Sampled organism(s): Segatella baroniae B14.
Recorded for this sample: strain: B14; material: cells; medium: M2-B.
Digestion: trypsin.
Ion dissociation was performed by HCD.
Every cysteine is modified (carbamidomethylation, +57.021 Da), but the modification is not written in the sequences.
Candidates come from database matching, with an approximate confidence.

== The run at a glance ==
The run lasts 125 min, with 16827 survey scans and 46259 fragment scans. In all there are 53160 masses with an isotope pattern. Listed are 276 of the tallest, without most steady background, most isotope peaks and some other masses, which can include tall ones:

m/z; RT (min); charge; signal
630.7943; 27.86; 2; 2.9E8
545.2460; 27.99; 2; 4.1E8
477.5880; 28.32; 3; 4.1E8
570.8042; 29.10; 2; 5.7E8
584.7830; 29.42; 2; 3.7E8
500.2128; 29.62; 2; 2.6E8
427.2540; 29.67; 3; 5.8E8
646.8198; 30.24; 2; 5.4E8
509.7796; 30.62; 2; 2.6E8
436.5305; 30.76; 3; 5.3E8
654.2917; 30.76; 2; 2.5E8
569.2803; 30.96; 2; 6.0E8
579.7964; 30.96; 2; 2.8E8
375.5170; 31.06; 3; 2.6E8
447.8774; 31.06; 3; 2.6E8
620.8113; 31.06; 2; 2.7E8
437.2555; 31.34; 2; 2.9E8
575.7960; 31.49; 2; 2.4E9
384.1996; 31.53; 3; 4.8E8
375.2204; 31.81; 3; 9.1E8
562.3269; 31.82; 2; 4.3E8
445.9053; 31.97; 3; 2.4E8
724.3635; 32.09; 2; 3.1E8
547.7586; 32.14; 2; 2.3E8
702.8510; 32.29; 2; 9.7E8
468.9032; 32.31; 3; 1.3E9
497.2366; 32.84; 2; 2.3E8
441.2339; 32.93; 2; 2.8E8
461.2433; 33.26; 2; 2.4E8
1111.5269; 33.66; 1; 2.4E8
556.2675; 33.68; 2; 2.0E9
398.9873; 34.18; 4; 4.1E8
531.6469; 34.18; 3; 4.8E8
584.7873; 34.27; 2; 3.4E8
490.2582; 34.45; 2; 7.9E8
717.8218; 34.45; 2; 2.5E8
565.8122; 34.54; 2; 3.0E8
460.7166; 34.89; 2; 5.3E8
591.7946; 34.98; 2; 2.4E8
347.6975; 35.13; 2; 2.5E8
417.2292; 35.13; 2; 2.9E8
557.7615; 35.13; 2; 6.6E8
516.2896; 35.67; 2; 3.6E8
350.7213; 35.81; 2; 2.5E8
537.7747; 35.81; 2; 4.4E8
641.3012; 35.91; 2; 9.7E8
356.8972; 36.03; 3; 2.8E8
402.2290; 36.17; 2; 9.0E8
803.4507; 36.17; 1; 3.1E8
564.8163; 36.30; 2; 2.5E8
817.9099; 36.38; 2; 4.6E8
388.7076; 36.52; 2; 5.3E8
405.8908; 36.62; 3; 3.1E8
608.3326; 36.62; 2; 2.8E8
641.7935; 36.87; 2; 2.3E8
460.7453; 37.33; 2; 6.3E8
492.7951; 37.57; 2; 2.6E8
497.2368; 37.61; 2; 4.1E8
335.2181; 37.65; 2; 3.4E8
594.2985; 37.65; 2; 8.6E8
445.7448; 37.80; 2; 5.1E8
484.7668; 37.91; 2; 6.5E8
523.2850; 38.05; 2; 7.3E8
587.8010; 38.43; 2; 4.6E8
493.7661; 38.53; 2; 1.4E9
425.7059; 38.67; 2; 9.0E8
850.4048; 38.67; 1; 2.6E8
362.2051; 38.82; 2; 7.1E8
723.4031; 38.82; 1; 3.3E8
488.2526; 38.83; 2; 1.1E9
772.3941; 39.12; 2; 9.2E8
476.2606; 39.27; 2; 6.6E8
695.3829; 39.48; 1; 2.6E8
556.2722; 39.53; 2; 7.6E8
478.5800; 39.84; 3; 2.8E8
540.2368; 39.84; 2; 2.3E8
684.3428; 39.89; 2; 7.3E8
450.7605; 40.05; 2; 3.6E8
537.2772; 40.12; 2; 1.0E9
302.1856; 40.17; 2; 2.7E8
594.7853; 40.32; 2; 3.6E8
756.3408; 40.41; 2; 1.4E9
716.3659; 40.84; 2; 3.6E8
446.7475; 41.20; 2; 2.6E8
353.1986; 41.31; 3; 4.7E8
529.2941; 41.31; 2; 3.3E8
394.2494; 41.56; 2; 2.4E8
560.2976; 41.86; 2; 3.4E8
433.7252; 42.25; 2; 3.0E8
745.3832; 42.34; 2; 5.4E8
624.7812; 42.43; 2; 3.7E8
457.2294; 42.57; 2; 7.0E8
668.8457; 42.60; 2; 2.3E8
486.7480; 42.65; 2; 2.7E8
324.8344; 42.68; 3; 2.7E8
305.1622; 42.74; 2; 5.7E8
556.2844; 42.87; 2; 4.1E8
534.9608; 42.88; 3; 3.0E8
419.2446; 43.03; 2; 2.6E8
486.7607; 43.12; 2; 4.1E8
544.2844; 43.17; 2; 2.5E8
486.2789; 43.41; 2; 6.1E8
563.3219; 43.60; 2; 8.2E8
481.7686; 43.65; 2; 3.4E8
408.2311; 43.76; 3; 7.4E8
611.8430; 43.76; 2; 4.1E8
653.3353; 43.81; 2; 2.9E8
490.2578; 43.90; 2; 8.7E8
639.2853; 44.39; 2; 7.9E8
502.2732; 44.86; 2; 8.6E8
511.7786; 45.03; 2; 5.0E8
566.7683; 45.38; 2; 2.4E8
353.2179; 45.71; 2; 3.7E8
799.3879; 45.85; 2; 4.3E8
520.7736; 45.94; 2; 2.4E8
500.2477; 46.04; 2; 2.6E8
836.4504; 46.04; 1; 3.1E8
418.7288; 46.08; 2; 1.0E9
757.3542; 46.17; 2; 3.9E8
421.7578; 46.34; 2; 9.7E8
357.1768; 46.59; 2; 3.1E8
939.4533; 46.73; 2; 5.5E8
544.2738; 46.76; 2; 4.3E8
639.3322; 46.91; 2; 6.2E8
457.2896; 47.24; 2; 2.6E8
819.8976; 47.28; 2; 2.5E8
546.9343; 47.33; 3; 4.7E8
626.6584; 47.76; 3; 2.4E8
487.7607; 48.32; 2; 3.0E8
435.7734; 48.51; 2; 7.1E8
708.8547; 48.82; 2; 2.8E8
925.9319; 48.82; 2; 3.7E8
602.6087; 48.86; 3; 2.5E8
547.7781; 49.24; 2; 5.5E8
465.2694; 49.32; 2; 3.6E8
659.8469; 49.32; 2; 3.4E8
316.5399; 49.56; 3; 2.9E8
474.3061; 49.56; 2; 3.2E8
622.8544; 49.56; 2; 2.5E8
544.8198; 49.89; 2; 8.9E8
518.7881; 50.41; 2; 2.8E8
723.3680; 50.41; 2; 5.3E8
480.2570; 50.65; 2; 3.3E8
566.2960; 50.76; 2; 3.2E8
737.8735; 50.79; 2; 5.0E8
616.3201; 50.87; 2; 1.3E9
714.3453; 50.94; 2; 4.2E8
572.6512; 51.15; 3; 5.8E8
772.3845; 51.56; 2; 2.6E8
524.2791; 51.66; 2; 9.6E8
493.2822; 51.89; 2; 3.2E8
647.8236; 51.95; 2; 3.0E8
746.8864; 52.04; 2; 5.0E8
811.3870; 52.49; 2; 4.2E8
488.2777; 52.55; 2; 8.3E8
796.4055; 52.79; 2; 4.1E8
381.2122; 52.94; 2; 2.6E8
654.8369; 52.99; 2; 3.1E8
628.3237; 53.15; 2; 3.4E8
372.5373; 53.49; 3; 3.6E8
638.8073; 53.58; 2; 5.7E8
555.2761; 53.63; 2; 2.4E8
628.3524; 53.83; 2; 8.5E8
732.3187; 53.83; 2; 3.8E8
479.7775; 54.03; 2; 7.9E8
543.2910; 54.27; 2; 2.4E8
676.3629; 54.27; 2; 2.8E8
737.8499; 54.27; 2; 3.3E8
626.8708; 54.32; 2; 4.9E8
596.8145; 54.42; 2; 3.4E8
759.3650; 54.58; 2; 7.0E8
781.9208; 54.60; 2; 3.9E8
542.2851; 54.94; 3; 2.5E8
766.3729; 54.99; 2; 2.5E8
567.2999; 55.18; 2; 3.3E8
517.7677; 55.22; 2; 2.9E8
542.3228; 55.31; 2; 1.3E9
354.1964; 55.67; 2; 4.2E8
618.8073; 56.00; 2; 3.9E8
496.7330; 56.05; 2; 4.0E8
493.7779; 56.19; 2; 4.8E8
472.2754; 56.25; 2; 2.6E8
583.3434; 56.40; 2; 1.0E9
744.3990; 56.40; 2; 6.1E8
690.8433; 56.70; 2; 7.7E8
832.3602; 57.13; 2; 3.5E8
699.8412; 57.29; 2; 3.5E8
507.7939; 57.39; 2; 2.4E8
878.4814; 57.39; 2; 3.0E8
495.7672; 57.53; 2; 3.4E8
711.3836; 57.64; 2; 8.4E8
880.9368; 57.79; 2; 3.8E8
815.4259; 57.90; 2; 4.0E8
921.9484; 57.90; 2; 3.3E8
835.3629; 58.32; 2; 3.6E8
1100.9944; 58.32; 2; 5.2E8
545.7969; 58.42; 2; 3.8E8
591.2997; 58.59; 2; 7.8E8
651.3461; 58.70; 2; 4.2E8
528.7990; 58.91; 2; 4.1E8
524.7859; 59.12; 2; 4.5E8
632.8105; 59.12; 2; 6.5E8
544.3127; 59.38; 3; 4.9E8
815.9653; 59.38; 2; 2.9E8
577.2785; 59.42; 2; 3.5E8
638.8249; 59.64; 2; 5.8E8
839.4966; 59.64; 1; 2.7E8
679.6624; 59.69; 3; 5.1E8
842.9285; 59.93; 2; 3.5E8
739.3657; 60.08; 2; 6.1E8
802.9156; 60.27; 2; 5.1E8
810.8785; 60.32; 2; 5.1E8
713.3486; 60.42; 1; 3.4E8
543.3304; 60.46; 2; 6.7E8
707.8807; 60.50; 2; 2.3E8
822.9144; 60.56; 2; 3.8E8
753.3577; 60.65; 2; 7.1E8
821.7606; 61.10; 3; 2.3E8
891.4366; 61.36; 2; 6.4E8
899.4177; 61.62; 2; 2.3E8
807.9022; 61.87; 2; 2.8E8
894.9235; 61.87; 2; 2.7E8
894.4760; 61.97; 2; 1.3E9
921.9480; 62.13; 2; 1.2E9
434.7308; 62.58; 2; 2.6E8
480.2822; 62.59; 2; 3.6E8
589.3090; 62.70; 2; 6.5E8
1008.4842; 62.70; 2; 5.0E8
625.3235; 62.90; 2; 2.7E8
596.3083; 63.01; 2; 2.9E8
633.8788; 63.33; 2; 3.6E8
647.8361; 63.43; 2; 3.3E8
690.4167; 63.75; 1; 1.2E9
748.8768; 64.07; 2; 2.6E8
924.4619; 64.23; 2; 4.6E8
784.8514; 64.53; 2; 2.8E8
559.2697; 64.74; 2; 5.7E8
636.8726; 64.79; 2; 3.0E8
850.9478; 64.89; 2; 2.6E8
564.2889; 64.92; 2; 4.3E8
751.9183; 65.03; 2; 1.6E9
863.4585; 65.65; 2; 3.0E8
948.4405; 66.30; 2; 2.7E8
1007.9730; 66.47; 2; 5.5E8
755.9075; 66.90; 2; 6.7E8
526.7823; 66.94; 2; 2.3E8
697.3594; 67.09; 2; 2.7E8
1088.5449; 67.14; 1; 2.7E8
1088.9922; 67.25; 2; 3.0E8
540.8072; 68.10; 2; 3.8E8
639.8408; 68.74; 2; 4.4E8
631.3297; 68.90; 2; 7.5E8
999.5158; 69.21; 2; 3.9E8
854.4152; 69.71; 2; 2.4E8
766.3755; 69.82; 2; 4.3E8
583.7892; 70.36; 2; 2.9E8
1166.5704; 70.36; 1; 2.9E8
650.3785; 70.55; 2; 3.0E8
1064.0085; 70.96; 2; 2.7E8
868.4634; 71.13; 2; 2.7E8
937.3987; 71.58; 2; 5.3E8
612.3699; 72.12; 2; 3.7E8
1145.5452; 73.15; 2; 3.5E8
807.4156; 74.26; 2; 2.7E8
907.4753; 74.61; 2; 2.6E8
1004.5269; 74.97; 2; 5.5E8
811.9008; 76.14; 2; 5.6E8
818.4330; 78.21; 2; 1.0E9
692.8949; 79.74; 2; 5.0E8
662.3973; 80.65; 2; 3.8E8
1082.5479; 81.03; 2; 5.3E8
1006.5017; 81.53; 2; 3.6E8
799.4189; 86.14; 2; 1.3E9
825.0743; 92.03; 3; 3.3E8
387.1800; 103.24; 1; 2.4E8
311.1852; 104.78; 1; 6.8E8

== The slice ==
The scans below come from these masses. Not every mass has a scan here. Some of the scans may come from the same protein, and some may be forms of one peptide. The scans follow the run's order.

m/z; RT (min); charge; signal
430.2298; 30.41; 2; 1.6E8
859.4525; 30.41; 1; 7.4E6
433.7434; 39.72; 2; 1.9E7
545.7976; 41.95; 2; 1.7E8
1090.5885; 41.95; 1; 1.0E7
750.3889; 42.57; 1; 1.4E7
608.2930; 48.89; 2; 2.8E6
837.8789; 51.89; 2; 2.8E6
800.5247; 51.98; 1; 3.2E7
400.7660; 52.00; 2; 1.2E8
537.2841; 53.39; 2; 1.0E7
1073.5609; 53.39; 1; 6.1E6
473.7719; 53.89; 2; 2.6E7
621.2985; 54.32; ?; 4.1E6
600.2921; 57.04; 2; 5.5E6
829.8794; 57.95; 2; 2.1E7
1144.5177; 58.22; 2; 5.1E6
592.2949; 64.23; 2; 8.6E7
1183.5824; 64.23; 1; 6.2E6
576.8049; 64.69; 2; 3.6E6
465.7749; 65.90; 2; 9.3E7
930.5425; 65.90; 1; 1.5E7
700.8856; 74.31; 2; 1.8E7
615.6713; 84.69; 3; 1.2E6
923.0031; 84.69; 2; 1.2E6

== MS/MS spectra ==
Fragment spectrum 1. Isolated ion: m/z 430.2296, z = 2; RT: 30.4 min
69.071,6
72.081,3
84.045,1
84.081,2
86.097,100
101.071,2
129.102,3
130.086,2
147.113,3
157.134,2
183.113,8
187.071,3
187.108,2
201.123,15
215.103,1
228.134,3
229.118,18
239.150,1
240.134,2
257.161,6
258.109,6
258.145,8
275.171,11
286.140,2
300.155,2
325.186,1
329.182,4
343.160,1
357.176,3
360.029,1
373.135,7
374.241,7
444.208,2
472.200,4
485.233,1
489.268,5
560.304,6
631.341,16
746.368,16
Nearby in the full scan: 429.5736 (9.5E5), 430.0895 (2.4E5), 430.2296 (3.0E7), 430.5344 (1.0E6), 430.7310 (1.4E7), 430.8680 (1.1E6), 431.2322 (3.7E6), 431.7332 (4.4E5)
Assignment: IDAADVQK
Confidence: firm
Peak labels:
- immonium V, 72.081
- immonium Q-NH3, 84.045
- immonium K-NH3, 84.081
- immonium L/I, 86.097
- immonium Q, 101.071
- y1-H2O, 129.102
- y1-NH3, 130.086
- y1, 147.113
- int(DA), 187.071
- int(DV-CO), 187.108
- a2, 201.123
- int(DV), 215.103
- int(VQ), 228.134
- b2, 229.118
- y2-H2O, 257.161
- int(DAA), 258.109
- y2-NH3, 258.145
- y2, 275.171
- int(ADV), 286.140
- b3, 300.155
- int(DVQ), 343.160
- int(AADV), 357.176
- int(DAAD), 373.135
- y3, 374.241
- y4, 489.268
- y5, 560.304
- y6, 631.341
- y7, 746.368

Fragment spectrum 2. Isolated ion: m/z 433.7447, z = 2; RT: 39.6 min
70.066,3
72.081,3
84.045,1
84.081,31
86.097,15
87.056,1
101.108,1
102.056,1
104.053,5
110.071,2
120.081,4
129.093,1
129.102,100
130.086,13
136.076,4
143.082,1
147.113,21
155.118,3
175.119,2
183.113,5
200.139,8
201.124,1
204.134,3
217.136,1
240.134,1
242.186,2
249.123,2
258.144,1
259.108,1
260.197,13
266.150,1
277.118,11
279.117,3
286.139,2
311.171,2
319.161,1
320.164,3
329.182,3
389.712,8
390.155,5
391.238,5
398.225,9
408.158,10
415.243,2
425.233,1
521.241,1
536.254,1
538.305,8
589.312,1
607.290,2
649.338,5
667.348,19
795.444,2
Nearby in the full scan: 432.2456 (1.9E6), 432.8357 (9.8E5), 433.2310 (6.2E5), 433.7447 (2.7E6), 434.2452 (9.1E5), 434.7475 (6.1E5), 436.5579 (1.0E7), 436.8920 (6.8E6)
Assignment: AKEFMLK
Confidence: firm
Peak labels:
- immonium E-H2O, 84.045
- immonium K-NH3, 84.081
- immonium L/I, 86.097
- immonium K, 101.108
- immonium E, 102.056
- immonium M, 104.053
- immonium F, 120.081
- y1-H2O, 129.102
- y1-NH3, 130.086
- y1, 147.113
- b2-NH3, 183.113
- b2, 200.139
- int(KE-H2O), 240.134
- y2-H2O, 242.186
- int(EF-CO), 249.123
- int(KE), 258.144
- int(EF-H2O), 259.108
- y2, 260.197
- int(EF), 277.118
- int(FM), 279.117
- b3-H2O, 311.171
- b3, 329.182
- y6-NH3++, 389.712
- y3, 391.238
- y6++, 398.225
- int(EFM), 408.158
- precursor-NH3++, 425.233
- int(EFML), 521.241
- int(KEFM), 536.254
- y4, 538.305
- b5, 607.290
- y5-H2O, 649.338
- y5, 667.348
- y6, 795.444

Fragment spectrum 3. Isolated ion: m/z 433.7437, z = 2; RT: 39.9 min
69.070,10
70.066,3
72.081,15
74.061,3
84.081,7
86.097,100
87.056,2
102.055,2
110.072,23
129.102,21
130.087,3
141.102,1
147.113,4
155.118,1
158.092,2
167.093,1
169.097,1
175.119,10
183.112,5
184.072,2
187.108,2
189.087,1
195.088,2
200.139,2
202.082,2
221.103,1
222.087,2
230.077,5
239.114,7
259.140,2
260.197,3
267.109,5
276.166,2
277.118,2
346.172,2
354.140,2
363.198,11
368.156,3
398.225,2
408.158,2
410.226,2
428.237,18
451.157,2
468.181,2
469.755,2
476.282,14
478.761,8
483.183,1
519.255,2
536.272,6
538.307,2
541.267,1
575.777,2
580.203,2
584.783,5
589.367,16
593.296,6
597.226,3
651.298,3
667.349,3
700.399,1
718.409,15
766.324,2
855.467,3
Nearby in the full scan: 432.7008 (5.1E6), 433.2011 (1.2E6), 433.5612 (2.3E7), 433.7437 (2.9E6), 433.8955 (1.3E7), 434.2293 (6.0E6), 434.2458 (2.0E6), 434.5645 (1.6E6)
Same precursor as scan 2 and at about the same time. Shared peaks include scan 2's b2, y1, y2, y4, y5 and y6++.
Assignment: AKEFMLK
Confidence: firm
Peak labels:
- immonium K-NH3, 84.081
- immonium L/I, 86.097
- immonium E, 102.055
- y1-H2O, 129.102
- y1-NH3, 130.087
- y1, 147.113
- b2-NH3, 183.112
- b2, 200.139
- y2, 260.197
- y6++, 398.225
- int(EFM), 408.158
- y4, 538.307
- y5, 667.349
Likely co-fragmented peptide: INDTHEILSTR/3 at m/z 433.56, with y1 175.119, y2 276.166, y3 363.198, y4 476.282, y5 589.367, y6 718.409, y7 855.467

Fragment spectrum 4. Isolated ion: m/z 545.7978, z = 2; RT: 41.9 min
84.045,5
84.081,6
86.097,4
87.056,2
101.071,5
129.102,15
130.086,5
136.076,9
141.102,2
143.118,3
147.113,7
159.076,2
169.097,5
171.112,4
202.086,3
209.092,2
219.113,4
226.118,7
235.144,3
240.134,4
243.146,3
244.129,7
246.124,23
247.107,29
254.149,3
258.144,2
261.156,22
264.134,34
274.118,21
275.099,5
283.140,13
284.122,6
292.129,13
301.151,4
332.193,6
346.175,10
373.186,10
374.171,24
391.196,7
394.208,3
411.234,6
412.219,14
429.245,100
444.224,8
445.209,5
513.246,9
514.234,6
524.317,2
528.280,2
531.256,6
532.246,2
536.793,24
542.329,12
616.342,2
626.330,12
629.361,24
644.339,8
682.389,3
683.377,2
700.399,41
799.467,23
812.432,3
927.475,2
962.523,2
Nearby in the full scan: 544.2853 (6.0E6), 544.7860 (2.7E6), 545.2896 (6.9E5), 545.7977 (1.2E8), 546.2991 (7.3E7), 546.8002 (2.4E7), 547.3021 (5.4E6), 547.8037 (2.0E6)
Assignment: QYVASLPANK
Confidence: firm
Peak labels:
- immonium Q-NH3, 84.045
- immonium K-NH3, 84.081
- immonium L/I, 86.097
- immonium N, 87.056
- a1, 101.071
- y1-H2O, 129.102
- y1-NH3, 130.086
- immonium Y, 136.076
- int(PA-CO), 141.102
- int(VA-CO), 143.118
- y1, 147.113
- int(AS), 159.076
- int(PA), 169.097
- int(VA), 171.112
- int(VAS-H2O), 240.134
- y2-H2O, 243.146
- y2-NH3, 244.129
- int(VAS), 258.144
- y2, 261.156
- a2, 264.134
- b2-H2O, 274.118
- int(PAN), 283.140
- b2, 292.129
- y3, 332.193
- b3-H2O, 373.186
- b3-NH3, 374.171
- b3, 391.196
- y4-H2O, 411.234
- y4-NH3, 412.219
- y4, 429.245
- b4-H2O, 444.224
- b4-NH3, 445.209
- b5-H2O, 531.256
- precursor-H2O++, 536.793
- y5, 542.329
- y6, 629.361
- b6-H2O, 644.339
- y7-H2O, 682.389
- y7-NH3, 683.377
- y7, 700.399
- y8, 799.467
- b8-H2O, 812.432
- y9, 962.523

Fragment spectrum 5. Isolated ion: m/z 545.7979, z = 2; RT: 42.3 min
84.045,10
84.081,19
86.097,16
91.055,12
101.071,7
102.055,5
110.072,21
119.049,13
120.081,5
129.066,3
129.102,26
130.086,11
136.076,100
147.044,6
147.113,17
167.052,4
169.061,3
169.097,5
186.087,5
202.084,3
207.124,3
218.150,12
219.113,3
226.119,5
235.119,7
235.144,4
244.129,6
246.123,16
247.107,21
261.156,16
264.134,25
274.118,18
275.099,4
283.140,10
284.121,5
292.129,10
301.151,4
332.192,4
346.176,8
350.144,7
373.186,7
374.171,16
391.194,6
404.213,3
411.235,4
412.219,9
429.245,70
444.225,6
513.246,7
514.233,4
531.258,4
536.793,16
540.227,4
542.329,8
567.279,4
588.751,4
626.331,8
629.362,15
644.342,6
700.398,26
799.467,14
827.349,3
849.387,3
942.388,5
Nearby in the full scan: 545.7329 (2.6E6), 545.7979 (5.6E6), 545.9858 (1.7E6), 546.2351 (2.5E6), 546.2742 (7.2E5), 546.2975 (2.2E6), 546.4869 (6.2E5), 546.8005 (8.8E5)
The same precursor as scan 4 and at about the same time. Recurring here: scan 4's y1, y2, y3, y4, y5, y6, y7 and y8.
Assignment: QYVASLPANK
Confidence: firm
Peak labels:
- immonium Q-NH3, 84.045
- immonium K-NH3, 84.081
- immonium L/I, 86.097
- a1, 101.071
- y1-H2O, 129.102
- y1-NH3, 130.086
- immonium Y, 136.076
- y1, 147.113
- int(PA), 169.097
- int(AN), 186.087
- y2-NH3, 244.129
- y2, 261.156
- a2, 264.134
- b2-H2O, 274.118
- int(PAN), 283.140
- b2, 292.129
- y3, 332.192
- b3-H2O, 373.186
- b3-NH3, 374.171
- b3, 391.194
- y4-H2O, 411.235
- y4-NH3, 412.219
- y4, 429.245
- b4-H2O, 444.225
- b5-H2O, 531.258
- precursor-H2O++, 536.793
- y5, 542.329
- y6, 629.362
- b6-H2O, 644.342
- y7, 700.398
- y8, 799.467

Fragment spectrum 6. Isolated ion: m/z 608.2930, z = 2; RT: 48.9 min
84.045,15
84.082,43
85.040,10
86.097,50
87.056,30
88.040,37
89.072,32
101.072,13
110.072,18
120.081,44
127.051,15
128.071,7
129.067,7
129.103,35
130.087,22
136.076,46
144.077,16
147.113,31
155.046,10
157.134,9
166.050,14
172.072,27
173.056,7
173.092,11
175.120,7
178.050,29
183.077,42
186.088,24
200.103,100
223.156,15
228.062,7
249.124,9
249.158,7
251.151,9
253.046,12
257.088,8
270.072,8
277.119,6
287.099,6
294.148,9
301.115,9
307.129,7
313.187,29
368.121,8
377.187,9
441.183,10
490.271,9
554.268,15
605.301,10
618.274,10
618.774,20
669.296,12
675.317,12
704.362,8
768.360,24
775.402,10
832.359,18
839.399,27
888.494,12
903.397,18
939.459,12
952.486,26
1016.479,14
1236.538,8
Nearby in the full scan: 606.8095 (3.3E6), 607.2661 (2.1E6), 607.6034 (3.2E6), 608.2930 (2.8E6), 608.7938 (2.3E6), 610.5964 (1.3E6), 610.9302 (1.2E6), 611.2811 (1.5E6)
Assignment: AQLAYDLM(ox)M(ox)K
Confidence: firm
Peak labels:
- immonium Q-NH3, 84.045
- immonium K-NH3, 84.082
- immonium L/I, 86.097
- immonium D, 88.040
- immonium Q, 101.072
- y1-H2O, 129.103
- y1-NH3, 130.087
- immonium Y, 136.076
- y1, 147.113
- b2-NH3, 183.077
- b2, 200.103
- y2-NH3, 277.119
- y2, 294.148
- b3, 313.187
- y3-CH4SO, 377.187
- y3, 441.183
- y4-CH4SO, 490.271
- y4, 554.268
- y5-CH4SO, 605.301
- y5, 669.296
- y6-CH4SO, 768.360
- b7, 775.402
- y6, 832.359
- y7-CH4SO, 839.399
- y7, 903.397
- y8-CH4SO, 952.486
- y8, 1016.479

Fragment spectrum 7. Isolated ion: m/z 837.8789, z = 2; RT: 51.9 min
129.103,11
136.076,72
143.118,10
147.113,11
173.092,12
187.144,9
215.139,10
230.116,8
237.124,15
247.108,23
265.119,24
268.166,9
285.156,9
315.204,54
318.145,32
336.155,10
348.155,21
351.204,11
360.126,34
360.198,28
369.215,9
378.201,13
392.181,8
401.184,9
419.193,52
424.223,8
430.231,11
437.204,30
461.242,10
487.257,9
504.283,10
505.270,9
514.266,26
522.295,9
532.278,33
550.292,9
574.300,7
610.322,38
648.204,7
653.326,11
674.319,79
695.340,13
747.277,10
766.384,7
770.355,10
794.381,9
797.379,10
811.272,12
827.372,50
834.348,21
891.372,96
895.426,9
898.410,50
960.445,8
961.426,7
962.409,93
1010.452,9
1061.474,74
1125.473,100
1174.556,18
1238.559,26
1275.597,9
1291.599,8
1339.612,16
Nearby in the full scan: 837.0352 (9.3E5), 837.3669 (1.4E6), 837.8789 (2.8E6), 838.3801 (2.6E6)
Assignment: ATYTLYAGCPM(ox)DPAK
Confidence: firm
Peak labels:
- y1-H2O, 129.103
- immonium Y, 136.076
- y1, 147.113
- b2, 173.092
- int(TL-CO), 187.144
- int(TL), 215.139
- int(TY-CO), 237.124
- int(TY-H2O), 247.108
- int(TY), 265.119
- y3, 315.204
- b3-H2O, 318.145
- b3, 336.155
- int(PM(ox)D), 360.126
- int(YTL), 378.201
- b4-H2O, 419.193
- y4, 430.231
- b4, 437.204
- a5, 522.295
- b5-H2O, 532.278
- b5, 550.292
- y6-CH4SO, 610.322
- y6, 674.319
- b6-H2O, 695.340
- b7-H2O, 766.384
- y7-CH4SO, 770.355
- y8-CH4SO, 827.372
- y7, 834.348
- y8, 891.372
- y9-CH4SO, 898.410
- y9, 962.409
- y10-CH4SO, 1061.474
- y10, 1125.473
- y11-CH4SO, 1174.556
- y11, 1238.559
- y12, 1339.612

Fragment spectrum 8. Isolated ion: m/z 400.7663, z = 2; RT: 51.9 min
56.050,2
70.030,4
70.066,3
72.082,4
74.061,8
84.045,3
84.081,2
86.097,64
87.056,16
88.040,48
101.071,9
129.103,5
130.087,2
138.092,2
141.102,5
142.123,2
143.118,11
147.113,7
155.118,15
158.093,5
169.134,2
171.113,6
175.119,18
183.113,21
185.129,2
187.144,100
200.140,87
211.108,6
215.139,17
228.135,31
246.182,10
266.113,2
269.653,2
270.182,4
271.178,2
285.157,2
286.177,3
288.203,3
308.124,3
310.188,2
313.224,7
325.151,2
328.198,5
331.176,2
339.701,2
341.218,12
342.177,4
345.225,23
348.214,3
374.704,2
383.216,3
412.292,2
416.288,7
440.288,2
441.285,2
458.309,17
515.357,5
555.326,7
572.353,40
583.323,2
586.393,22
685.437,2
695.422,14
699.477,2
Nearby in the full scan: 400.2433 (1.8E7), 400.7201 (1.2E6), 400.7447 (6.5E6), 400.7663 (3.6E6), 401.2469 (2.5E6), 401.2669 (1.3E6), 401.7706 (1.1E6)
Assignment: TLAVGLVK
Confidence: firm
Peak labels:
- immonium V, 72.082
- a1, 74.061
- immonium K-NH3, 84.081
- immonium L/I, 86.097
- y1-H2O, 129.103
- y1-NH3, 130.087
- y1, 147.113
- a2, 187.144
- b2, 215.139
- y2, 246.182
- int(VGL), 270.182
- b3, 286.177
- int(LAVG), 341.218
- y4, 416.288
- y5, 515.357
- y6, 586.393
- y7, 699.477
Likely co-fragmented peptide: NLNIGLR/2 at m/z 400.24, with y1 175.119, b2 228.135, y2 288.203, b3 342.177, y3 345.225, y4 458.309, y5 572.353, y6 685.437

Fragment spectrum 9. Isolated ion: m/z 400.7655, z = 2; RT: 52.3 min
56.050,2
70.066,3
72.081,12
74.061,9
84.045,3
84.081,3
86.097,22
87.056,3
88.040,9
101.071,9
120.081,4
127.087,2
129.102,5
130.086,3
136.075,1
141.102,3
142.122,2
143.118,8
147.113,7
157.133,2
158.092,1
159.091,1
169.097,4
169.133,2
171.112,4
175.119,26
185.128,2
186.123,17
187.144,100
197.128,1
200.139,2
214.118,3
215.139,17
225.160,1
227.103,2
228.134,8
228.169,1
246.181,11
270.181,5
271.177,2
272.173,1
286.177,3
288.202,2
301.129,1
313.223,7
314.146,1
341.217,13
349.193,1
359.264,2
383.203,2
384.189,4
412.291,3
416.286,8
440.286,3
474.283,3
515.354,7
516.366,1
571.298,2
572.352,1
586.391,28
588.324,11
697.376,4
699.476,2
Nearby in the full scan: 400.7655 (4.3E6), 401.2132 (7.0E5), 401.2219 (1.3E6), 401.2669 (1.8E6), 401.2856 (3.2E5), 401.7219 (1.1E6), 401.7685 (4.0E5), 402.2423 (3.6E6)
The same precursor as scan 8 and at about the same time. The peaks in common include scan 8's b2, b3, y1, y2, y4, y5, y6 and y7.
Assignment: TLAVGLVK
Confidence: firm
Peak labels:
- immonium V, 72.081
- a1, 74.061
- immonium K-NH3, 84.081
- immonium L/I, 86.097
- y1-H2O, 129.102
- y1-NH3, 130.086
- int(AV-CO), 143.118
- y1, 147.113
- int(LA-CO), 157.133
- int(AV), 171.112
- int(LA), 185.128
- a2, 187.144
- b2-H2O, 197.128
- b2, 215.139
- int(AVG), 228.134
- y2-H2O, 228.169
- y2, 246.181
- int(VGL), 270.181
- b3, 286.177
- int(LAVG), 341.217
- y3, 359.264
- y4, 416.286
- y5, 515.354
- y6, 586.391
- y7, 699.476

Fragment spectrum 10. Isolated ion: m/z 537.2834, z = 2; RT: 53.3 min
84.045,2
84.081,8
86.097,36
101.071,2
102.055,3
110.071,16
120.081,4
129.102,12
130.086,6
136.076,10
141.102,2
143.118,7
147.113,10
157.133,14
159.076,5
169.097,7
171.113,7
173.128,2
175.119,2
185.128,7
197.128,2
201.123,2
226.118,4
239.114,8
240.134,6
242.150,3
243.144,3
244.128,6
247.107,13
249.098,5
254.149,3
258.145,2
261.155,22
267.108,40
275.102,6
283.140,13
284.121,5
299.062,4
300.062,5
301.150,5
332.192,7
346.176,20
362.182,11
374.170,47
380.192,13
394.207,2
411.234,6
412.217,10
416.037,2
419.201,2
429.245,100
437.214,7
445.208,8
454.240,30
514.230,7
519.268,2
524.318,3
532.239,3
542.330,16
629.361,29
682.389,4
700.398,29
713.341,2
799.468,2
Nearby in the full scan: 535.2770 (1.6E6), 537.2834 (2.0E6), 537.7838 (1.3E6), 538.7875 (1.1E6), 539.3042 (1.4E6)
Compared with scan 4, the neutral mass is about 17.03 Da lighter. Shared peaks include that scan's y1, y2, y3, y4, y5, y6, y7 and y8. Moved by the same mass: that scan's b2 to 275.102, b3 to 374.170.
Assignment: (pyro)-QYVASLPANK
Confidence: firm
Peak labels:
- a1, 84.045
- immonium K-NH3, 84.081
- immonium L/I, 86.097
- immonium Q, 101.071
- y1-H2O, 129.102
- y1-NH3, 130.086
- immonium Y, 136.076
- int(PA-CO), 141.102
- int(VA-CO), 143.118
- y1, 147.113
- int(AS), 159.076
- int(PA), 169.097
- int(VA), 171.113
- int(SL-CO), 173.128
- int(SL), 201.123
- int(VAS-H2O), 240.134
- y2-H2O, 243.144
- y2-NH3, 244.128
- a2, 247.107
- int(VAS), 258.145
- y2, 261.155
- b2, 275.102
- int(PAN), 283.140
- y3, 332.192
- a3, 346.176
- b3, 374.170
- y4-H2O, 411.234
- y4-NH3, 412.217
- y4, 429.245
- b4, 445.208
- b5-H2O, 514.230
- b5, 532.239
- y5, 542.330
- y6, 629.361
- y7-H2O, 682.389
- y7, 700.398
- y8, 799.468

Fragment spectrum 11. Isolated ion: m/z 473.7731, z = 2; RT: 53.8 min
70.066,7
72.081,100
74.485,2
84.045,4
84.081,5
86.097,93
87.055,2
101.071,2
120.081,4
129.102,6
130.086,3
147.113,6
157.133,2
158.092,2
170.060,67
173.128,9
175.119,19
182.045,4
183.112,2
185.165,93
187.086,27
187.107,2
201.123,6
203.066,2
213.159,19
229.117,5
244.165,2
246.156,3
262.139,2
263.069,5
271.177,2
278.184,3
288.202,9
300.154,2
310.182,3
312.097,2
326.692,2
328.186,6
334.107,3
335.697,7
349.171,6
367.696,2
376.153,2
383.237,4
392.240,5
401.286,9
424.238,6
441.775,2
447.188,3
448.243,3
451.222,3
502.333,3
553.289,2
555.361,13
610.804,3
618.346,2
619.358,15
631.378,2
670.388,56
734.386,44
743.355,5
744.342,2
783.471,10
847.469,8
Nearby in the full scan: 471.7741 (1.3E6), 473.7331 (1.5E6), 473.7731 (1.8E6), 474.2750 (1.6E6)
Assignment: VLDM(ox)ALLR
Confidence: firm
Peak labels:
- immonium V, 72.081
- immonium L/I, 86.097
- y1-NH3, 158.092
- y1, 175.119
- a2, 185.165
- int(LD-CO), 201.123
- b2, 213.159
- int(LD), 229.117
- int(DM(ox)), 263.069
- y2-NH3, 271.177
- y5-CH4SO++, 278.184
- y2, 288.202
- y5++, 310.182
- b3, 328.186
- int(DM(ox)A), 334.107
- y6-CH4SO++, 335.697
- y6++, 367.696
- int(LDM(ox)), 376.153
- y7-CH4SO++, 392.240
- y3, 401.286
- y7++, 424.238
- precursor-CH4SO++, 441.775
- int(LDM(ox)A), 447.188
- y5-CH4SO, 555.361
- y5, 619.358
- y6-CH4SO, 670.388
- y6, 734.386
- y7-CH4SO, 783.471
- y7, 847.469

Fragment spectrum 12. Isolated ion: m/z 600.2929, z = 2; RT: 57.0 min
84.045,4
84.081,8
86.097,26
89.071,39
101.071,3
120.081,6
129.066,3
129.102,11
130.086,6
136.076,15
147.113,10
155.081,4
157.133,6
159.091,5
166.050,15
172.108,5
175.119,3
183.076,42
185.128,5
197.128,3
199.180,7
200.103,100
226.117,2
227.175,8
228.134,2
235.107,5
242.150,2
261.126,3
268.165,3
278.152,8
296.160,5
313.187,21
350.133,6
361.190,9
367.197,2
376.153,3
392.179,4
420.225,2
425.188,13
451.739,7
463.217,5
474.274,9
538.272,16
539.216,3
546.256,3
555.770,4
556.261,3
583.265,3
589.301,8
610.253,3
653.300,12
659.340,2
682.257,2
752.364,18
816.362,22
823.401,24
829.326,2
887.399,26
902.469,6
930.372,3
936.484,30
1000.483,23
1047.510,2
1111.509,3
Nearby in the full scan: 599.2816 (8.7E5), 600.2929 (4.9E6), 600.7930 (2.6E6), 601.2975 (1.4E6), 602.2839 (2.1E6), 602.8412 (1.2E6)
Against scan 6, the neutral mass is about 16.00 Da lighter. The peaks in common include scan 6's b2, b3 and y1. Shifted by that mass: that scan's y2 to 278.152, y3 to 425.188, y4 to 538.272, y5 to 653.300, y6 to 816.362.
Assignment: AQLAYDLM(ox)MK
Confidence: firm
Peak labels:
- immonium Q-NH3, 84.045
- immonium K-NH3, 84.081
- immonium L/I, 86.097
- immonium Q, 101.071
- y1-H2O, 129.102
- y1-NH3, 130.086
- immonium Y, 136.076
- y1, 147.113
- int(LA-CO), 157.133
- a2, 172.108
- b2-NH3, 183.076
- int(LA), 185.128
- b2, 200.103
- int(AY), 235.107
- int(QL), 242.150
- y2-NH3, 261.126
- y2, 278.152
- b3-NH3, 296.160
- b3, 313.187
- int(AYD), 350.133
- y3-CH4SO, 361.190
- b4-NH3, 367.197
- int(DLM(ox)), 376.153
- int(YDL), 392.179
- y3, 425.188
- int(LAYD), 463.217
- y4-CH4SO, 474.274
- y4, 538.272
- int(YDLM(ox)), 539.216
- y9-H2O++, 555.770
- y9-NH3++, 556.261
- y5-CH4SO, 589.301
- y5, 653.300
- y6-CH4SO, 752.364
- y6, 816.362
- y7-CH4SO, 823.401
- y7, 887.399
- y8-CH4SO, 936.484
- y8, 1000.483
- y9-NH3, 1111.509

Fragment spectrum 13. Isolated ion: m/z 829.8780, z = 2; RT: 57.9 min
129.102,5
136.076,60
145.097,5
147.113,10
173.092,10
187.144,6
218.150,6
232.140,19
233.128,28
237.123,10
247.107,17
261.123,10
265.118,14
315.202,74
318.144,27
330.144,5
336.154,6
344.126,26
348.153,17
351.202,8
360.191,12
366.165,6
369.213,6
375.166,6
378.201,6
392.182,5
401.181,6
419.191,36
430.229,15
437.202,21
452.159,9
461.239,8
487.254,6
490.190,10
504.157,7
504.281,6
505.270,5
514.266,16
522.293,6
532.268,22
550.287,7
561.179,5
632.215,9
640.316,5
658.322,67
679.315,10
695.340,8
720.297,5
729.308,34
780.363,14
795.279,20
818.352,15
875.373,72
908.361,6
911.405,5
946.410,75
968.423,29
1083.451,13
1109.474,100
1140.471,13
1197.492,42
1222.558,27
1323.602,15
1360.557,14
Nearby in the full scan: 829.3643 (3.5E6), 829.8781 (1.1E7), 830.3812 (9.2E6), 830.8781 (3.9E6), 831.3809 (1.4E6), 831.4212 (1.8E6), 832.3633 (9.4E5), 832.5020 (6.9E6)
Against scan 7, the neutral mass is about 16.00 Da lighter. Shared peaks include scan 7's b2, b3, b4, b5, y1, y3 and y4. Shifted by that mass: scan 7's y6 to 658.322, y7 to 818.352, y8 to 875.373, y9 to 946.410, y10 to 1109.474.
Assignment: ATYTLYAGCPMDPAK
Confidence: firm
Peak labels:
- y1-H2O, 129.102
- immonium Y, 136.076
- a2, 145.097
- y1, 147.113
- b2, 173.092
- y2, 218.150
- int(TY-CO), 237.123
- int(TY-H2O), 247.107
- int(TY), 265.118
- y3, 315.202
- b3-H2O, 318.144
- b3, 336.154
- int(PMD), 344.126
- int(TYT-H2O), 348.153
- int(YTL-H2O), 360.191
- int(TYT), 366.165
- int(YTL), 378.201
- b4-H2O, 419.191
- y4, 430.229
- b4, 437.202
- int(YAGC), 452.159
- int(CPMD), 504.157
- a5, 522.293
- b5, 550.287
- y6-H2O, 640.316
- y6, 658.322
- b6-H2O, 695.340
- y7, 818.352
- y8, 875.373
- y9, 946.410
- y10, 1109.474
- y11, 1222.558
- y12, 1323.602

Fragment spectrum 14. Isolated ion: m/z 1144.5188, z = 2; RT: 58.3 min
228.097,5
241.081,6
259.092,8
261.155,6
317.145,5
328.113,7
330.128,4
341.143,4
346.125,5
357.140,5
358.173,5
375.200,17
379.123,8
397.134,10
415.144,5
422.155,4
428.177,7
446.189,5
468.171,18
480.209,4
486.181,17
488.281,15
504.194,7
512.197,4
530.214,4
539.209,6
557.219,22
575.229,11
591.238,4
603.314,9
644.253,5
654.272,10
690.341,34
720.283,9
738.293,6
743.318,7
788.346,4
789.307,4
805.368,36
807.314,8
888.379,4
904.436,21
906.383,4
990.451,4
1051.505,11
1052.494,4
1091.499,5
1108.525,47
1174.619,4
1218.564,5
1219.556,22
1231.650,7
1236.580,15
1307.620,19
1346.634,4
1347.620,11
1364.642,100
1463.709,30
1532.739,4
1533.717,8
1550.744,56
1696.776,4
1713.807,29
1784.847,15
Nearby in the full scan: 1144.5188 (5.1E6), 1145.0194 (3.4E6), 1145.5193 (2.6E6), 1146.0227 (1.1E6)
Assignment: EESSAAYSVGAQGFVDSDINNK
Confidence: firm
Peak labels:
- b2-H2O, 241.081
- b2, 259.092
- y2, 261.155
- int(SSAA), 317.145
- b3-H2O, 328.113
- b3, 346.125
- y3-NH3, 358.173
- y3, 375.200
- b4-H2O, 415.144
- b5-H2O, 486.181
- y4, 488.281
- b5, 504.194
- b6-H2O, 557.219
- b6, 575.229
- y5, 603.314
- y6, 690.341
- b7-H2O, 720.283
- b7, 738.293
- y7-NH3, 788.346
- y7, 805.368
- b8-H2O, 807.314
- y8, 904.436
- b9-H2O, 906.383
- y9, 1051.505
- y10-NH3, 1091.499
- y10, 1108.525
- y11-H2O, 1218.564
- y11-NH3, 1219.556
- y11, 1236.580
- y12, 1307.620
- y13-H2O, 1346.634
- y13-NH3, 1347.620
- y13, 1364.642
- y14, 1463.709
- y15-H2O, 1532.739
- y15-NH3, 1533.717
- y15, 1550.744
- y16-NH3, 1696.776
- y16, 1713.807
- y17, 1784.847

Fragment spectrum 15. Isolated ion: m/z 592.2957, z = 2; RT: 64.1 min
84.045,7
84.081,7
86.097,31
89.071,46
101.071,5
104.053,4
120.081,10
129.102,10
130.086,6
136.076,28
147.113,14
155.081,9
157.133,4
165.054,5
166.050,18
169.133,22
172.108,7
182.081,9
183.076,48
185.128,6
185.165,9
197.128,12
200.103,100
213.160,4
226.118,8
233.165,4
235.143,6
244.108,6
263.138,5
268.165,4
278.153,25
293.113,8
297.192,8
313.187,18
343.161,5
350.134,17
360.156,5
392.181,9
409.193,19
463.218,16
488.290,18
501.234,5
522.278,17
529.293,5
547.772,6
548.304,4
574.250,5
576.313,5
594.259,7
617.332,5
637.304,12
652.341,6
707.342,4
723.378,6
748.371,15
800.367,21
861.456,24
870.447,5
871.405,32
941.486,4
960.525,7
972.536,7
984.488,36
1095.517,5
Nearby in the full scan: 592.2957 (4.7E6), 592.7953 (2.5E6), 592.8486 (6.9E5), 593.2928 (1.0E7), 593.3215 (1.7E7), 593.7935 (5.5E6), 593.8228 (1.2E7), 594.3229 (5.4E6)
Relative to scan 12, this peptide measures about 15.99 Da lighter. The peaks in common include scan 12's b2, b3, y1 and y2. Shifted by that mass: that scan's y3 to 409.193, y4 to 522.278, y5 to 637.304, y6 to 800.367, y7 to 871.405.
Assignment: AQLAYDLMMK
Confidence: firm
Peak labels:
- immonium Q-NH3, 84.045
- immonium K-NH3, 84.081
- immonium L/I, 86.097
- immonium Q, 101.071
- immonium M, 104.053
- y1-H2O, 129.102
- y1-NH3, 130.086
- immonium Y, 136.076
- y1, 147.113
- int(LA-CO), 157.133
- a2, 172.108
- b2-NH3, 183.076
- int(LA), 185.128
- b2, 200.103
- y2, 278.153
- b3, 313.187
- int(AYD), 350.134
- int(DLM), 360.156
- int(YDL), 392.181
- y3, 409.193
- int(LAYD), 463.218
- y4, 522.278
- y9-H2O++, 547.772
- y5, 637.304
- y6, 800.367
- y7, 871.405
- y8, 984.488
- y9-NH3, 1095.517

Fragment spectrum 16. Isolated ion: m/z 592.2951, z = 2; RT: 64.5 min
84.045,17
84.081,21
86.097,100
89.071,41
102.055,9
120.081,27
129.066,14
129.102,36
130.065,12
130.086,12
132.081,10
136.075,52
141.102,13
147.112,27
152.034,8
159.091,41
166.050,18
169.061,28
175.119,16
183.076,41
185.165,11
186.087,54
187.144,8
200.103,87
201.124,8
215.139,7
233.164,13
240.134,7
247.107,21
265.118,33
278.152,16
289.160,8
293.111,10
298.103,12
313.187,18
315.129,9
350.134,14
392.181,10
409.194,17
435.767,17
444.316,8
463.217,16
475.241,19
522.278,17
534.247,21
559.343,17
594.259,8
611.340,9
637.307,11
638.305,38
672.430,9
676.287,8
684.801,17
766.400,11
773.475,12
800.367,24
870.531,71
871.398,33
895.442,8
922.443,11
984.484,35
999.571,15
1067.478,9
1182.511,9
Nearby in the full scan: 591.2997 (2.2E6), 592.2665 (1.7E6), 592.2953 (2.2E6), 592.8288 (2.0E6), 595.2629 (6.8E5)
Same precursor as scan 15 and at about the same time. Shared peaks include that scan's y1, y2, y3, y4, y5, y6, y7 and y8.
Assignment: AQLAYDLMMK
Confidence: firm
Peak labels:
- immonium Q-NH3, 84.045
- immonium K-NH3, 84.081
- immonium L/I, 86.097
- y1-H2O, 129.102
- y1-NH3, 130.086
- immonium Y, 136.075
- y1, 147.112
- b2-NH3, 183.076
- b2, 200.103
- y2, 278.152
- b3, 313.187
- int(AYD), 350.134
- int(YDL), 392.181
- y3, 409.194
- int(LAYD), 463.217
- y4, 522.278
- y5, 637.307
- y6, 800.367
- y7, 871.398
- y8, 984.484
Likely co-fragmented peptide: GQEPTIDALLK/2 at m/z 592.83, with b2 186.087, b3 315.129, y4 444.316, y5 559.343, y6 672.430, y7 773.475, y8 870.531, y9 999.571

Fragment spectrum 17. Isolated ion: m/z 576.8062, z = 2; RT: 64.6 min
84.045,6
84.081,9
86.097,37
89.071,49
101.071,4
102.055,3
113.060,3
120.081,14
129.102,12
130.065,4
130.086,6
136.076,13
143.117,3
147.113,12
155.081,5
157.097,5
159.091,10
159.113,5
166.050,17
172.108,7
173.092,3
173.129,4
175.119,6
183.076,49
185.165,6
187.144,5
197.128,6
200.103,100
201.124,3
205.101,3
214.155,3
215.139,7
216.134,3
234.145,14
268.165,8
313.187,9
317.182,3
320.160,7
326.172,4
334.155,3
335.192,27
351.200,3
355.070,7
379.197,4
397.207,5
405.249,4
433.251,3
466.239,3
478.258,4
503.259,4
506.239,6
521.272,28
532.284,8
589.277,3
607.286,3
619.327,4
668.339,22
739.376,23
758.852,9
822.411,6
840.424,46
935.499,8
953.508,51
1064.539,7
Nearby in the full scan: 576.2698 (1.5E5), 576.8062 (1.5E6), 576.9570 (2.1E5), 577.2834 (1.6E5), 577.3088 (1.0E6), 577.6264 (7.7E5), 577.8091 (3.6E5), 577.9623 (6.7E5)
Assignment: AQLTAFWTSK
Confidence: firm
Peak labels:
- immonium Q-NH3, 84.045
- immonium K-NH3, 84.081
- immonium L/I, 86.097
- immonium Q, 101.071
- immonium F, 120.081
- y1-H2O, 129.102
- y1-NH3, 130.086
- y1, 147.113
- int(TA-H2O), 155.081
- immonium W, 159.091
- a2, 172.108
- int(TA), 173.092
- b2-NH3, 183.076
- int(LT-CO), 187.144
- int(LT-H2O), 197.128
- b2, 200.103
- int(LT), 215.139
- y2-H2O, 216.134
- y2, 234.145
- b3, 313.187
- y3-H2O, 317.182
- int(TAF), 320.160
- int(FW), 334.155
- y3, 335.192
- b4-NH3, 397.207
- y4-H2O, 503.259
- int(TAFW), 506.239
- y4, 521.272
- y9-H2O++, 532.284
- y5, 668.339
- y6, 739.376
- y7-H2O, 822.411
- y7, 840.424
- y8-H2O, 935.499
- y8, 953.508
- y9-NH3, 1064.539

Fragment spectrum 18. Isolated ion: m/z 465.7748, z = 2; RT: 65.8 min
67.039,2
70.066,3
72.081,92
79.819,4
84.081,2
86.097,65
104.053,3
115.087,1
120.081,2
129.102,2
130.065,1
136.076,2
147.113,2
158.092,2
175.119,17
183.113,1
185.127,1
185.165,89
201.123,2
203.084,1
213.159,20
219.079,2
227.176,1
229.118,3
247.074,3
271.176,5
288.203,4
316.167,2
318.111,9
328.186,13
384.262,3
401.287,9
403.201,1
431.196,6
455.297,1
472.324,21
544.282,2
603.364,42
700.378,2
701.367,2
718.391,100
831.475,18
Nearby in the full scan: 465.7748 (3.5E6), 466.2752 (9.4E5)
Against scan 11, the neutral mass is about 16.00 Da lighter. The peaks in common include that scan's b2, b3, y1, y2 and y3. Moved by the same mass: scan 11's y5 to 603.364, y6 to 718.391, y7 to 831.475.
Assignment: VLDMALLR
Confidence: firm
Peak labels:
- immonium V, 72.081
- immonium L/I, 86.097
- immonium M, 104.053
- y1-NH3, 158.092
- y1, 175.119
- int(AL), 185.127
- a2, 185.165
- int(LD-CO), 201.123
- int(MA), 203.084
- b2, 213.159
- int(DM-CO), 219.079
- int(LL), 227.176
- int(LD), 229.118
- int(DM), 247.074
- y2-NH3, 271.176
- y2, 288.203
- int(MAL), 316.167
- int(DMA), 318.111
- b3, 328.186
- y3-NH3, 384.262
- y3, 401.287
- int(LDMA), 431.196
- y4-NH3, 455.297
- y4, 472.324
- y5, 603.364
- y6-H2O, 700.378
- y6-NH3, 701.367
- y6, 718.391
- y7, 831.475

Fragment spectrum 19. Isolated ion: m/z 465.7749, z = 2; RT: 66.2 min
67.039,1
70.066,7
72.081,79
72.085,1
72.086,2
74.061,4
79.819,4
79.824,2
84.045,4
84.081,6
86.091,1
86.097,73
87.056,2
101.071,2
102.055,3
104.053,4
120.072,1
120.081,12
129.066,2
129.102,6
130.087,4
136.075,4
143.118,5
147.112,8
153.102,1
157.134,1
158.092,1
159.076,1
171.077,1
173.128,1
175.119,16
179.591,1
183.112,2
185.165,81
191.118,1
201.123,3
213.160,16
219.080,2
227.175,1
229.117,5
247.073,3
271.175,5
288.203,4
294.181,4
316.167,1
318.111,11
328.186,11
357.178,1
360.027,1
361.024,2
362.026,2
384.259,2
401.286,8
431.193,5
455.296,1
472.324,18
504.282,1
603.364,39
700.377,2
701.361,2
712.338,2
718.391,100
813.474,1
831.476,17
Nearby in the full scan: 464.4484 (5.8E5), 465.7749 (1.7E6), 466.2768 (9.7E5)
Same precursor as scan 18 and at about the same time. Shared peaks include that scan's b3, y1, y2, y3, y4, y5, y6 and y7.
Assignment: VLDMALLR
Confidence: firm
Peak labels:
- immonium V, 72.081
- immonium L/I, 86.097
- immonium M, 104.053
- y1-NH3, 158.092
- y1, 175.119
- a2, 185.165
- int(LD-CO), 201.123
- b2, 213.160
- int(DM-CO), 219.080
- int(LL), 227.175
- int(LD), 229.117
- int(DM), 247.073
- y2-NH3, 271.175
- y2, 288.203
- int(MAL), 316.167
- int(DMA), 318.111
- b3, 328.186
- y3-NH3, 384.259
- y3, 401.286
- int(LDMA), 431.193
- y4-NH3, 455.296
- y4, 472.324
- y5, 603.364
- y6-H2O, 700.377
- y6-NH3, 701.361
- y6, 718.391
- y7, 831.476

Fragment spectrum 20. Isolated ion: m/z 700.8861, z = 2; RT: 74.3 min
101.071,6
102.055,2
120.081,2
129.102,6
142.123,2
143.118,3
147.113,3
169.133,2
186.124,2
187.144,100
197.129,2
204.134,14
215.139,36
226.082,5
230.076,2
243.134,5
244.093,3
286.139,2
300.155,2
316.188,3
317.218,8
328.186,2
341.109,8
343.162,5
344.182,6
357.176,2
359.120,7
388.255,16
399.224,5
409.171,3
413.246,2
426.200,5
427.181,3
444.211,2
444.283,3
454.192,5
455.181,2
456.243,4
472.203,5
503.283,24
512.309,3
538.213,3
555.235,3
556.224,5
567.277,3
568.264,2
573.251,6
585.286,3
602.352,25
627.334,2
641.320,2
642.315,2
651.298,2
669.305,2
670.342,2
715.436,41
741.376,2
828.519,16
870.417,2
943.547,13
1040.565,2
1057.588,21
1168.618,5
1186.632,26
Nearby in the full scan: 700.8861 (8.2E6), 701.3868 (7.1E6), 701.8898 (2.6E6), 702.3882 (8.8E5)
Assignment: TLENDILVDALGK
Confidence: firm
Peak labels:
- immonium E, 102.055
- y1-H2O, 129.102
- y1, 147.113
- y2-H2O, 186.124
- a2, 187.144
- b2-H2O, 197.129
- y2, 204.134
- b2, 215.139
- int(EN-H2O), 226.082
- int(ND), 230.076
- int(LE), 243.134
- int(EN), 244.093
- int(VDA), 286.139
- int(DAL), 300.155
- a3, 316.188
- y3, 317.218
- int(LVD), 328.186
- int(END-H2O), 341.109
- int(NDI), 343.162
- b3, 344.182
- int(LEN), 357.176
- int(END), 359.120
- y4, 388.255
- int(LVDA), 399.224
- int(NDIL), 456.243
- int(LEND), 472.203
- y5, 503.283
- b5-NH3, 556.224
- b5, 573.251
- y6, 602.352
- b6-NH3, 669.305
- y7, 715.436
- y8, 828.519
- y9, 943.547
- y10-NH3, 1040.565
- y10, 1057.588
- y11-H2O, 1168.618
- y11, 1186.632

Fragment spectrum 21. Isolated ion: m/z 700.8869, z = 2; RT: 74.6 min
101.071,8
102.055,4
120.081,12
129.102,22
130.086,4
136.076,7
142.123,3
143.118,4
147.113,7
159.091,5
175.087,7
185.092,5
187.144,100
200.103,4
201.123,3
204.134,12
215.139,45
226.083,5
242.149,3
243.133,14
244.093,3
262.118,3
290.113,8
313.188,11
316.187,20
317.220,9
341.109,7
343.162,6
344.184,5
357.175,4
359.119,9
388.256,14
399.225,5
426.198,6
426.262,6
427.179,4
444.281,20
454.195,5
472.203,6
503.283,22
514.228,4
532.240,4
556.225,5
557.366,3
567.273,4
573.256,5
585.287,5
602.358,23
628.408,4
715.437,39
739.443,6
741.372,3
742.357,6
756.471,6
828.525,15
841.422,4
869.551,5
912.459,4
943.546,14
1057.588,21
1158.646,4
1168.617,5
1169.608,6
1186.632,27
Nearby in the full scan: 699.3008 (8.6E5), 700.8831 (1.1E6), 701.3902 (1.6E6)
Same precursor as scan 20 and at about the same time. Recurring here: scan 20's y3, y4, y5, y7, y8, y9, y10 and y11.
Assignment: TLENDILVDALGK
Confidence: firm
Peak labels:
- immonium E, 102.055
- y1-H2O, 129.102
- y1-NH3, 130.086
- y1, 147.113
- a2, 187.144
- y2, 204.134
- b2, 215.139
- int(EN-H2O), 226.083
- int(ALG), 242.149
- int(LE), 243.133
- int(EN), 244.093
- a3, 316.187
- y3, 317.220
- int(END-H2O), 341.109
- int(NDI), 343.162
- b3, 344.184
- int(LEN), 357.175
- int(END), 359.119
- y4, 388.256
- int(LVDA), 399.225
- int(LEND), 472.203
- y5, 503.283
- b5-NH3, 556.225
- b5, 573.256
- y7, 715.437
- y8, 828.525
- y9, 943.546
- y10, 1057.588
- y11-H2O, 1168.617
- y11-NH3, 1169.608
- y11, 1186.632

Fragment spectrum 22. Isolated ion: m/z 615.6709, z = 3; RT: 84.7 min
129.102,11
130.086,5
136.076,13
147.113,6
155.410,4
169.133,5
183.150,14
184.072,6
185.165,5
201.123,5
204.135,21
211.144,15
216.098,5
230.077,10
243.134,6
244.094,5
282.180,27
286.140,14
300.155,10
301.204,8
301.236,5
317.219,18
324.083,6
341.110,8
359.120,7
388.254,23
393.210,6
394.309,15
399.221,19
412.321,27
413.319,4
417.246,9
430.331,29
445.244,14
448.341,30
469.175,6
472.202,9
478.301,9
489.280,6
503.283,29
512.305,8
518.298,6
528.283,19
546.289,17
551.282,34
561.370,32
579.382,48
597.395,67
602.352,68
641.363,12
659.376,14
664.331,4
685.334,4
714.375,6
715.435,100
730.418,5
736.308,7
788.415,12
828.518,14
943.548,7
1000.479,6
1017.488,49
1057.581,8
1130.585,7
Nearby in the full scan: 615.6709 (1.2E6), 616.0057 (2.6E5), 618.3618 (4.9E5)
Against scan 21, the neutral mass is about 444.23 Da heavier. Shared peaks include scan 21's y2, y3, y4, y5, y7, y8, y9 and y10. Shifted by that mass: scan 21's b2 to 659.376 (b6 here), b3 to 788.415 (b7 here), b5 to 1017.488 (b9 here).
Assignment: PLAYTLENDILVDALGK
Confidence: firm
Peak labels:
- y1-H2O, 129.102
- y1-NH3, 130.086
- immonium Y, 136.076
- y1, 147.113
- a2, 183.150
- y2, 204.135
- b2, 211.144
- int(EN-CO), 216.098
- int(ND), 230.077
- int(LE), 243.134
- int(EN), 244.094
- b3, 282.180
- int(VDA), 286.140
- int(DAL), 300.155
- y3, 317.219
- int(END-H2O), 341.110
- int(END), 359.120
- y4, 388.254
- int(LVDA), 399.221
- a4, 417.246
- b4, 445.244
- int(LEND), 472.202
- y5, 503.283
- a5, 518.298
- b5-H2O, 528.283
- b5, 546.289
- y6, 602.352
- b6-H2O, 641.363
- b6, 659.376
- y7, 715.435
- b7, 788.415
- y8, 828.518
- y9, 943.548
- b9, 1017.488
- y10, 1057.581
- b10, 1130.585

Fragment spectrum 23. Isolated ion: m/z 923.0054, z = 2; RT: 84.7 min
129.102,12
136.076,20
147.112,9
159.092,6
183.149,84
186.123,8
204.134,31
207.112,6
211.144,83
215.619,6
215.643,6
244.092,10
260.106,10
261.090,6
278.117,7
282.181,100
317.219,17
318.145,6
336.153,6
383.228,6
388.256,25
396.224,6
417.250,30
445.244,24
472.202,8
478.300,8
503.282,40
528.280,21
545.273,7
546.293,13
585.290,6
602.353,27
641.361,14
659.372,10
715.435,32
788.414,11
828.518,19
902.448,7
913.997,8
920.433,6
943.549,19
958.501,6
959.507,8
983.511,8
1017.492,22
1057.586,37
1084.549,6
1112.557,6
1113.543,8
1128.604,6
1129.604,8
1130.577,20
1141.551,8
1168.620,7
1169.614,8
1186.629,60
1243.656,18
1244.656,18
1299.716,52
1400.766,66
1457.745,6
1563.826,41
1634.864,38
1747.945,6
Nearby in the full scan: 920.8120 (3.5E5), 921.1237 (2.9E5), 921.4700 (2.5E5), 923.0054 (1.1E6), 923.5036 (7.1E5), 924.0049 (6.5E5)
Same neutral mass as scan 22, at another charge and at about the same time. Recurring here: that scan's y3, y4, y5, y6, y7, y8, y9 and y10.
Assignment: PLAYTLENDILVDALGK
Confidence: firm
Peak labels:
- y1-H2O, 129.102
- immonium Y, 136.076
- y1, 147.112
- a2, 183.149
- y2-H2O, 186.123
- y2, 204.134
- b2, 211.144
- int(EN), 244.092
- b3, 282.181
- y3, 317.219
- int(AYT-H2O), 318.145
- int(AYT), 336.153
- y4, 388.256
- a4, 417.250
- b4, 445.244
- int(LEND), 472.202
- y5, 503.282
- b5-H2O, 528.280
- b5, 546.293
- y6, 602.353
- b6-H2O, 641.361
- b6, 659.372
- y7, 715.435
- b7, 788.414
- y8, 828.518
- precursor-H2O++, 913.997
- y9, 943.549
- b9, 1017.492
- y10, 1057.586
- b10-H2O, 1112.557
- b10-NH3, 1113.543
- b10, 1130.577
- y11-H2O, 1168.620
- y11-NH3, 1169.614
- y11, 1186.629
- b11, 1243.656
- b11 13C, 1244.656
- y12, 1299.716
- y13, 1400.766
- b13, 1457.745
- y14, 1563.826
- y15, 1634.864
- y16, 1747.945

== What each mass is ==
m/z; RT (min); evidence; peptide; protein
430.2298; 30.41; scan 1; IDAADVQK; Peptidase, M16 family (D8DZ96)
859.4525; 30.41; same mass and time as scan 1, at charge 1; IDAADVQK; Peptidase, M16 family (D8DZ96)
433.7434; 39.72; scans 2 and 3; AKEFMLK; Peptidase, M16 family (D8DZ96)
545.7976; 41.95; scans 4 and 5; QYVASLPANK; Peptidase, M16 family (D8DZ96)
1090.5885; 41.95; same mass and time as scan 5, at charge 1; QYVASLPANK; Peptidase, M16 family (D8DZ96)
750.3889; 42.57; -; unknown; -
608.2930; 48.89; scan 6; AQLAYDLM(ox)M(ox)K; Peptidase, M16 family (D8DZ96)
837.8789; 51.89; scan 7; ATYTLYAGCPM(ox)DPAK; Peptidase, M16 family (D8DZ96)
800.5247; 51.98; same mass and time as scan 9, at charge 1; TLAVGLVK; Peptidase, M16 family (D8DZ96)
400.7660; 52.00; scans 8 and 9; TLAVGLVK; Peptidase, M16 family (D8DZ96)
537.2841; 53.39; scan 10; (pyro)-QYVASLPANK; Peptidase, M16 family (D8DZ96)
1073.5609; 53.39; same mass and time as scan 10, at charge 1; (pyro)-QYVASLPANK; Peptidase, M16 family (D8DZ96)
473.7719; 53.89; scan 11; VLDM(ox)ALLR; Peptidase, M16 family (D8DZ96)
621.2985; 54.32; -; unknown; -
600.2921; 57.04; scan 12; AQLAYDLM(ox)MK; Peptidase, M16 family (D8DZ96)
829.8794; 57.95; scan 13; ATYTLYAGCPMDPAK; Peptidase, M16 family (D8DZ96)
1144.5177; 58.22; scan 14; EESSAAYSVGAQGFVDSDINNK; Peptidase, M16 family (D8DZ96)
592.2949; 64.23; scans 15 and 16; AQLAYDLMMK; Peptidase, M16 family (D8DZ96)
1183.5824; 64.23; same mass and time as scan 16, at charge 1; AQLAYDLMMK; Peptidase, M16 family (D8DZ96)
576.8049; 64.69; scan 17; AQLTAFWTSK; Peptidase, M16 family (D8DZ96)
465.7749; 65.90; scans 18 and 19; VLDMALLR; Peptidase, M16 family (D8DZ96)
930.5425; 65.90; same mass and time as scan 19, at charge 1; VLDMALLR; Peptidase, M16 family (D8DZ96)
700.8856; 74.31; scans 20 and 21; TLENDILVDALGK; Peptidase, M16 family (D8DZ96)
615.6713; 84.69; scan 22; PLAYTLENDILVDALGK; Peptidase, M16 family (D8DZ96)
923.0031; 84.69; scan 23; PLAYTLENDILVDALGK; Peptidase, M16 family (D8DZ96)

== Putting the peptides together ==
- Scans 1, 2, 3, 4, 5, 6, 7, 8, 9, 10, 11, 12, 13, 14, 15, 16, 17, 18, 19, 20, 21, 22 and 23: 11 peptides of Peptidase, M16 family (PBR_1208, D8DZ96, Segatella baroniae). These scans cover residues 730-739, 751-758, 770-804, 808-854 and 863-877 of its 942 residues.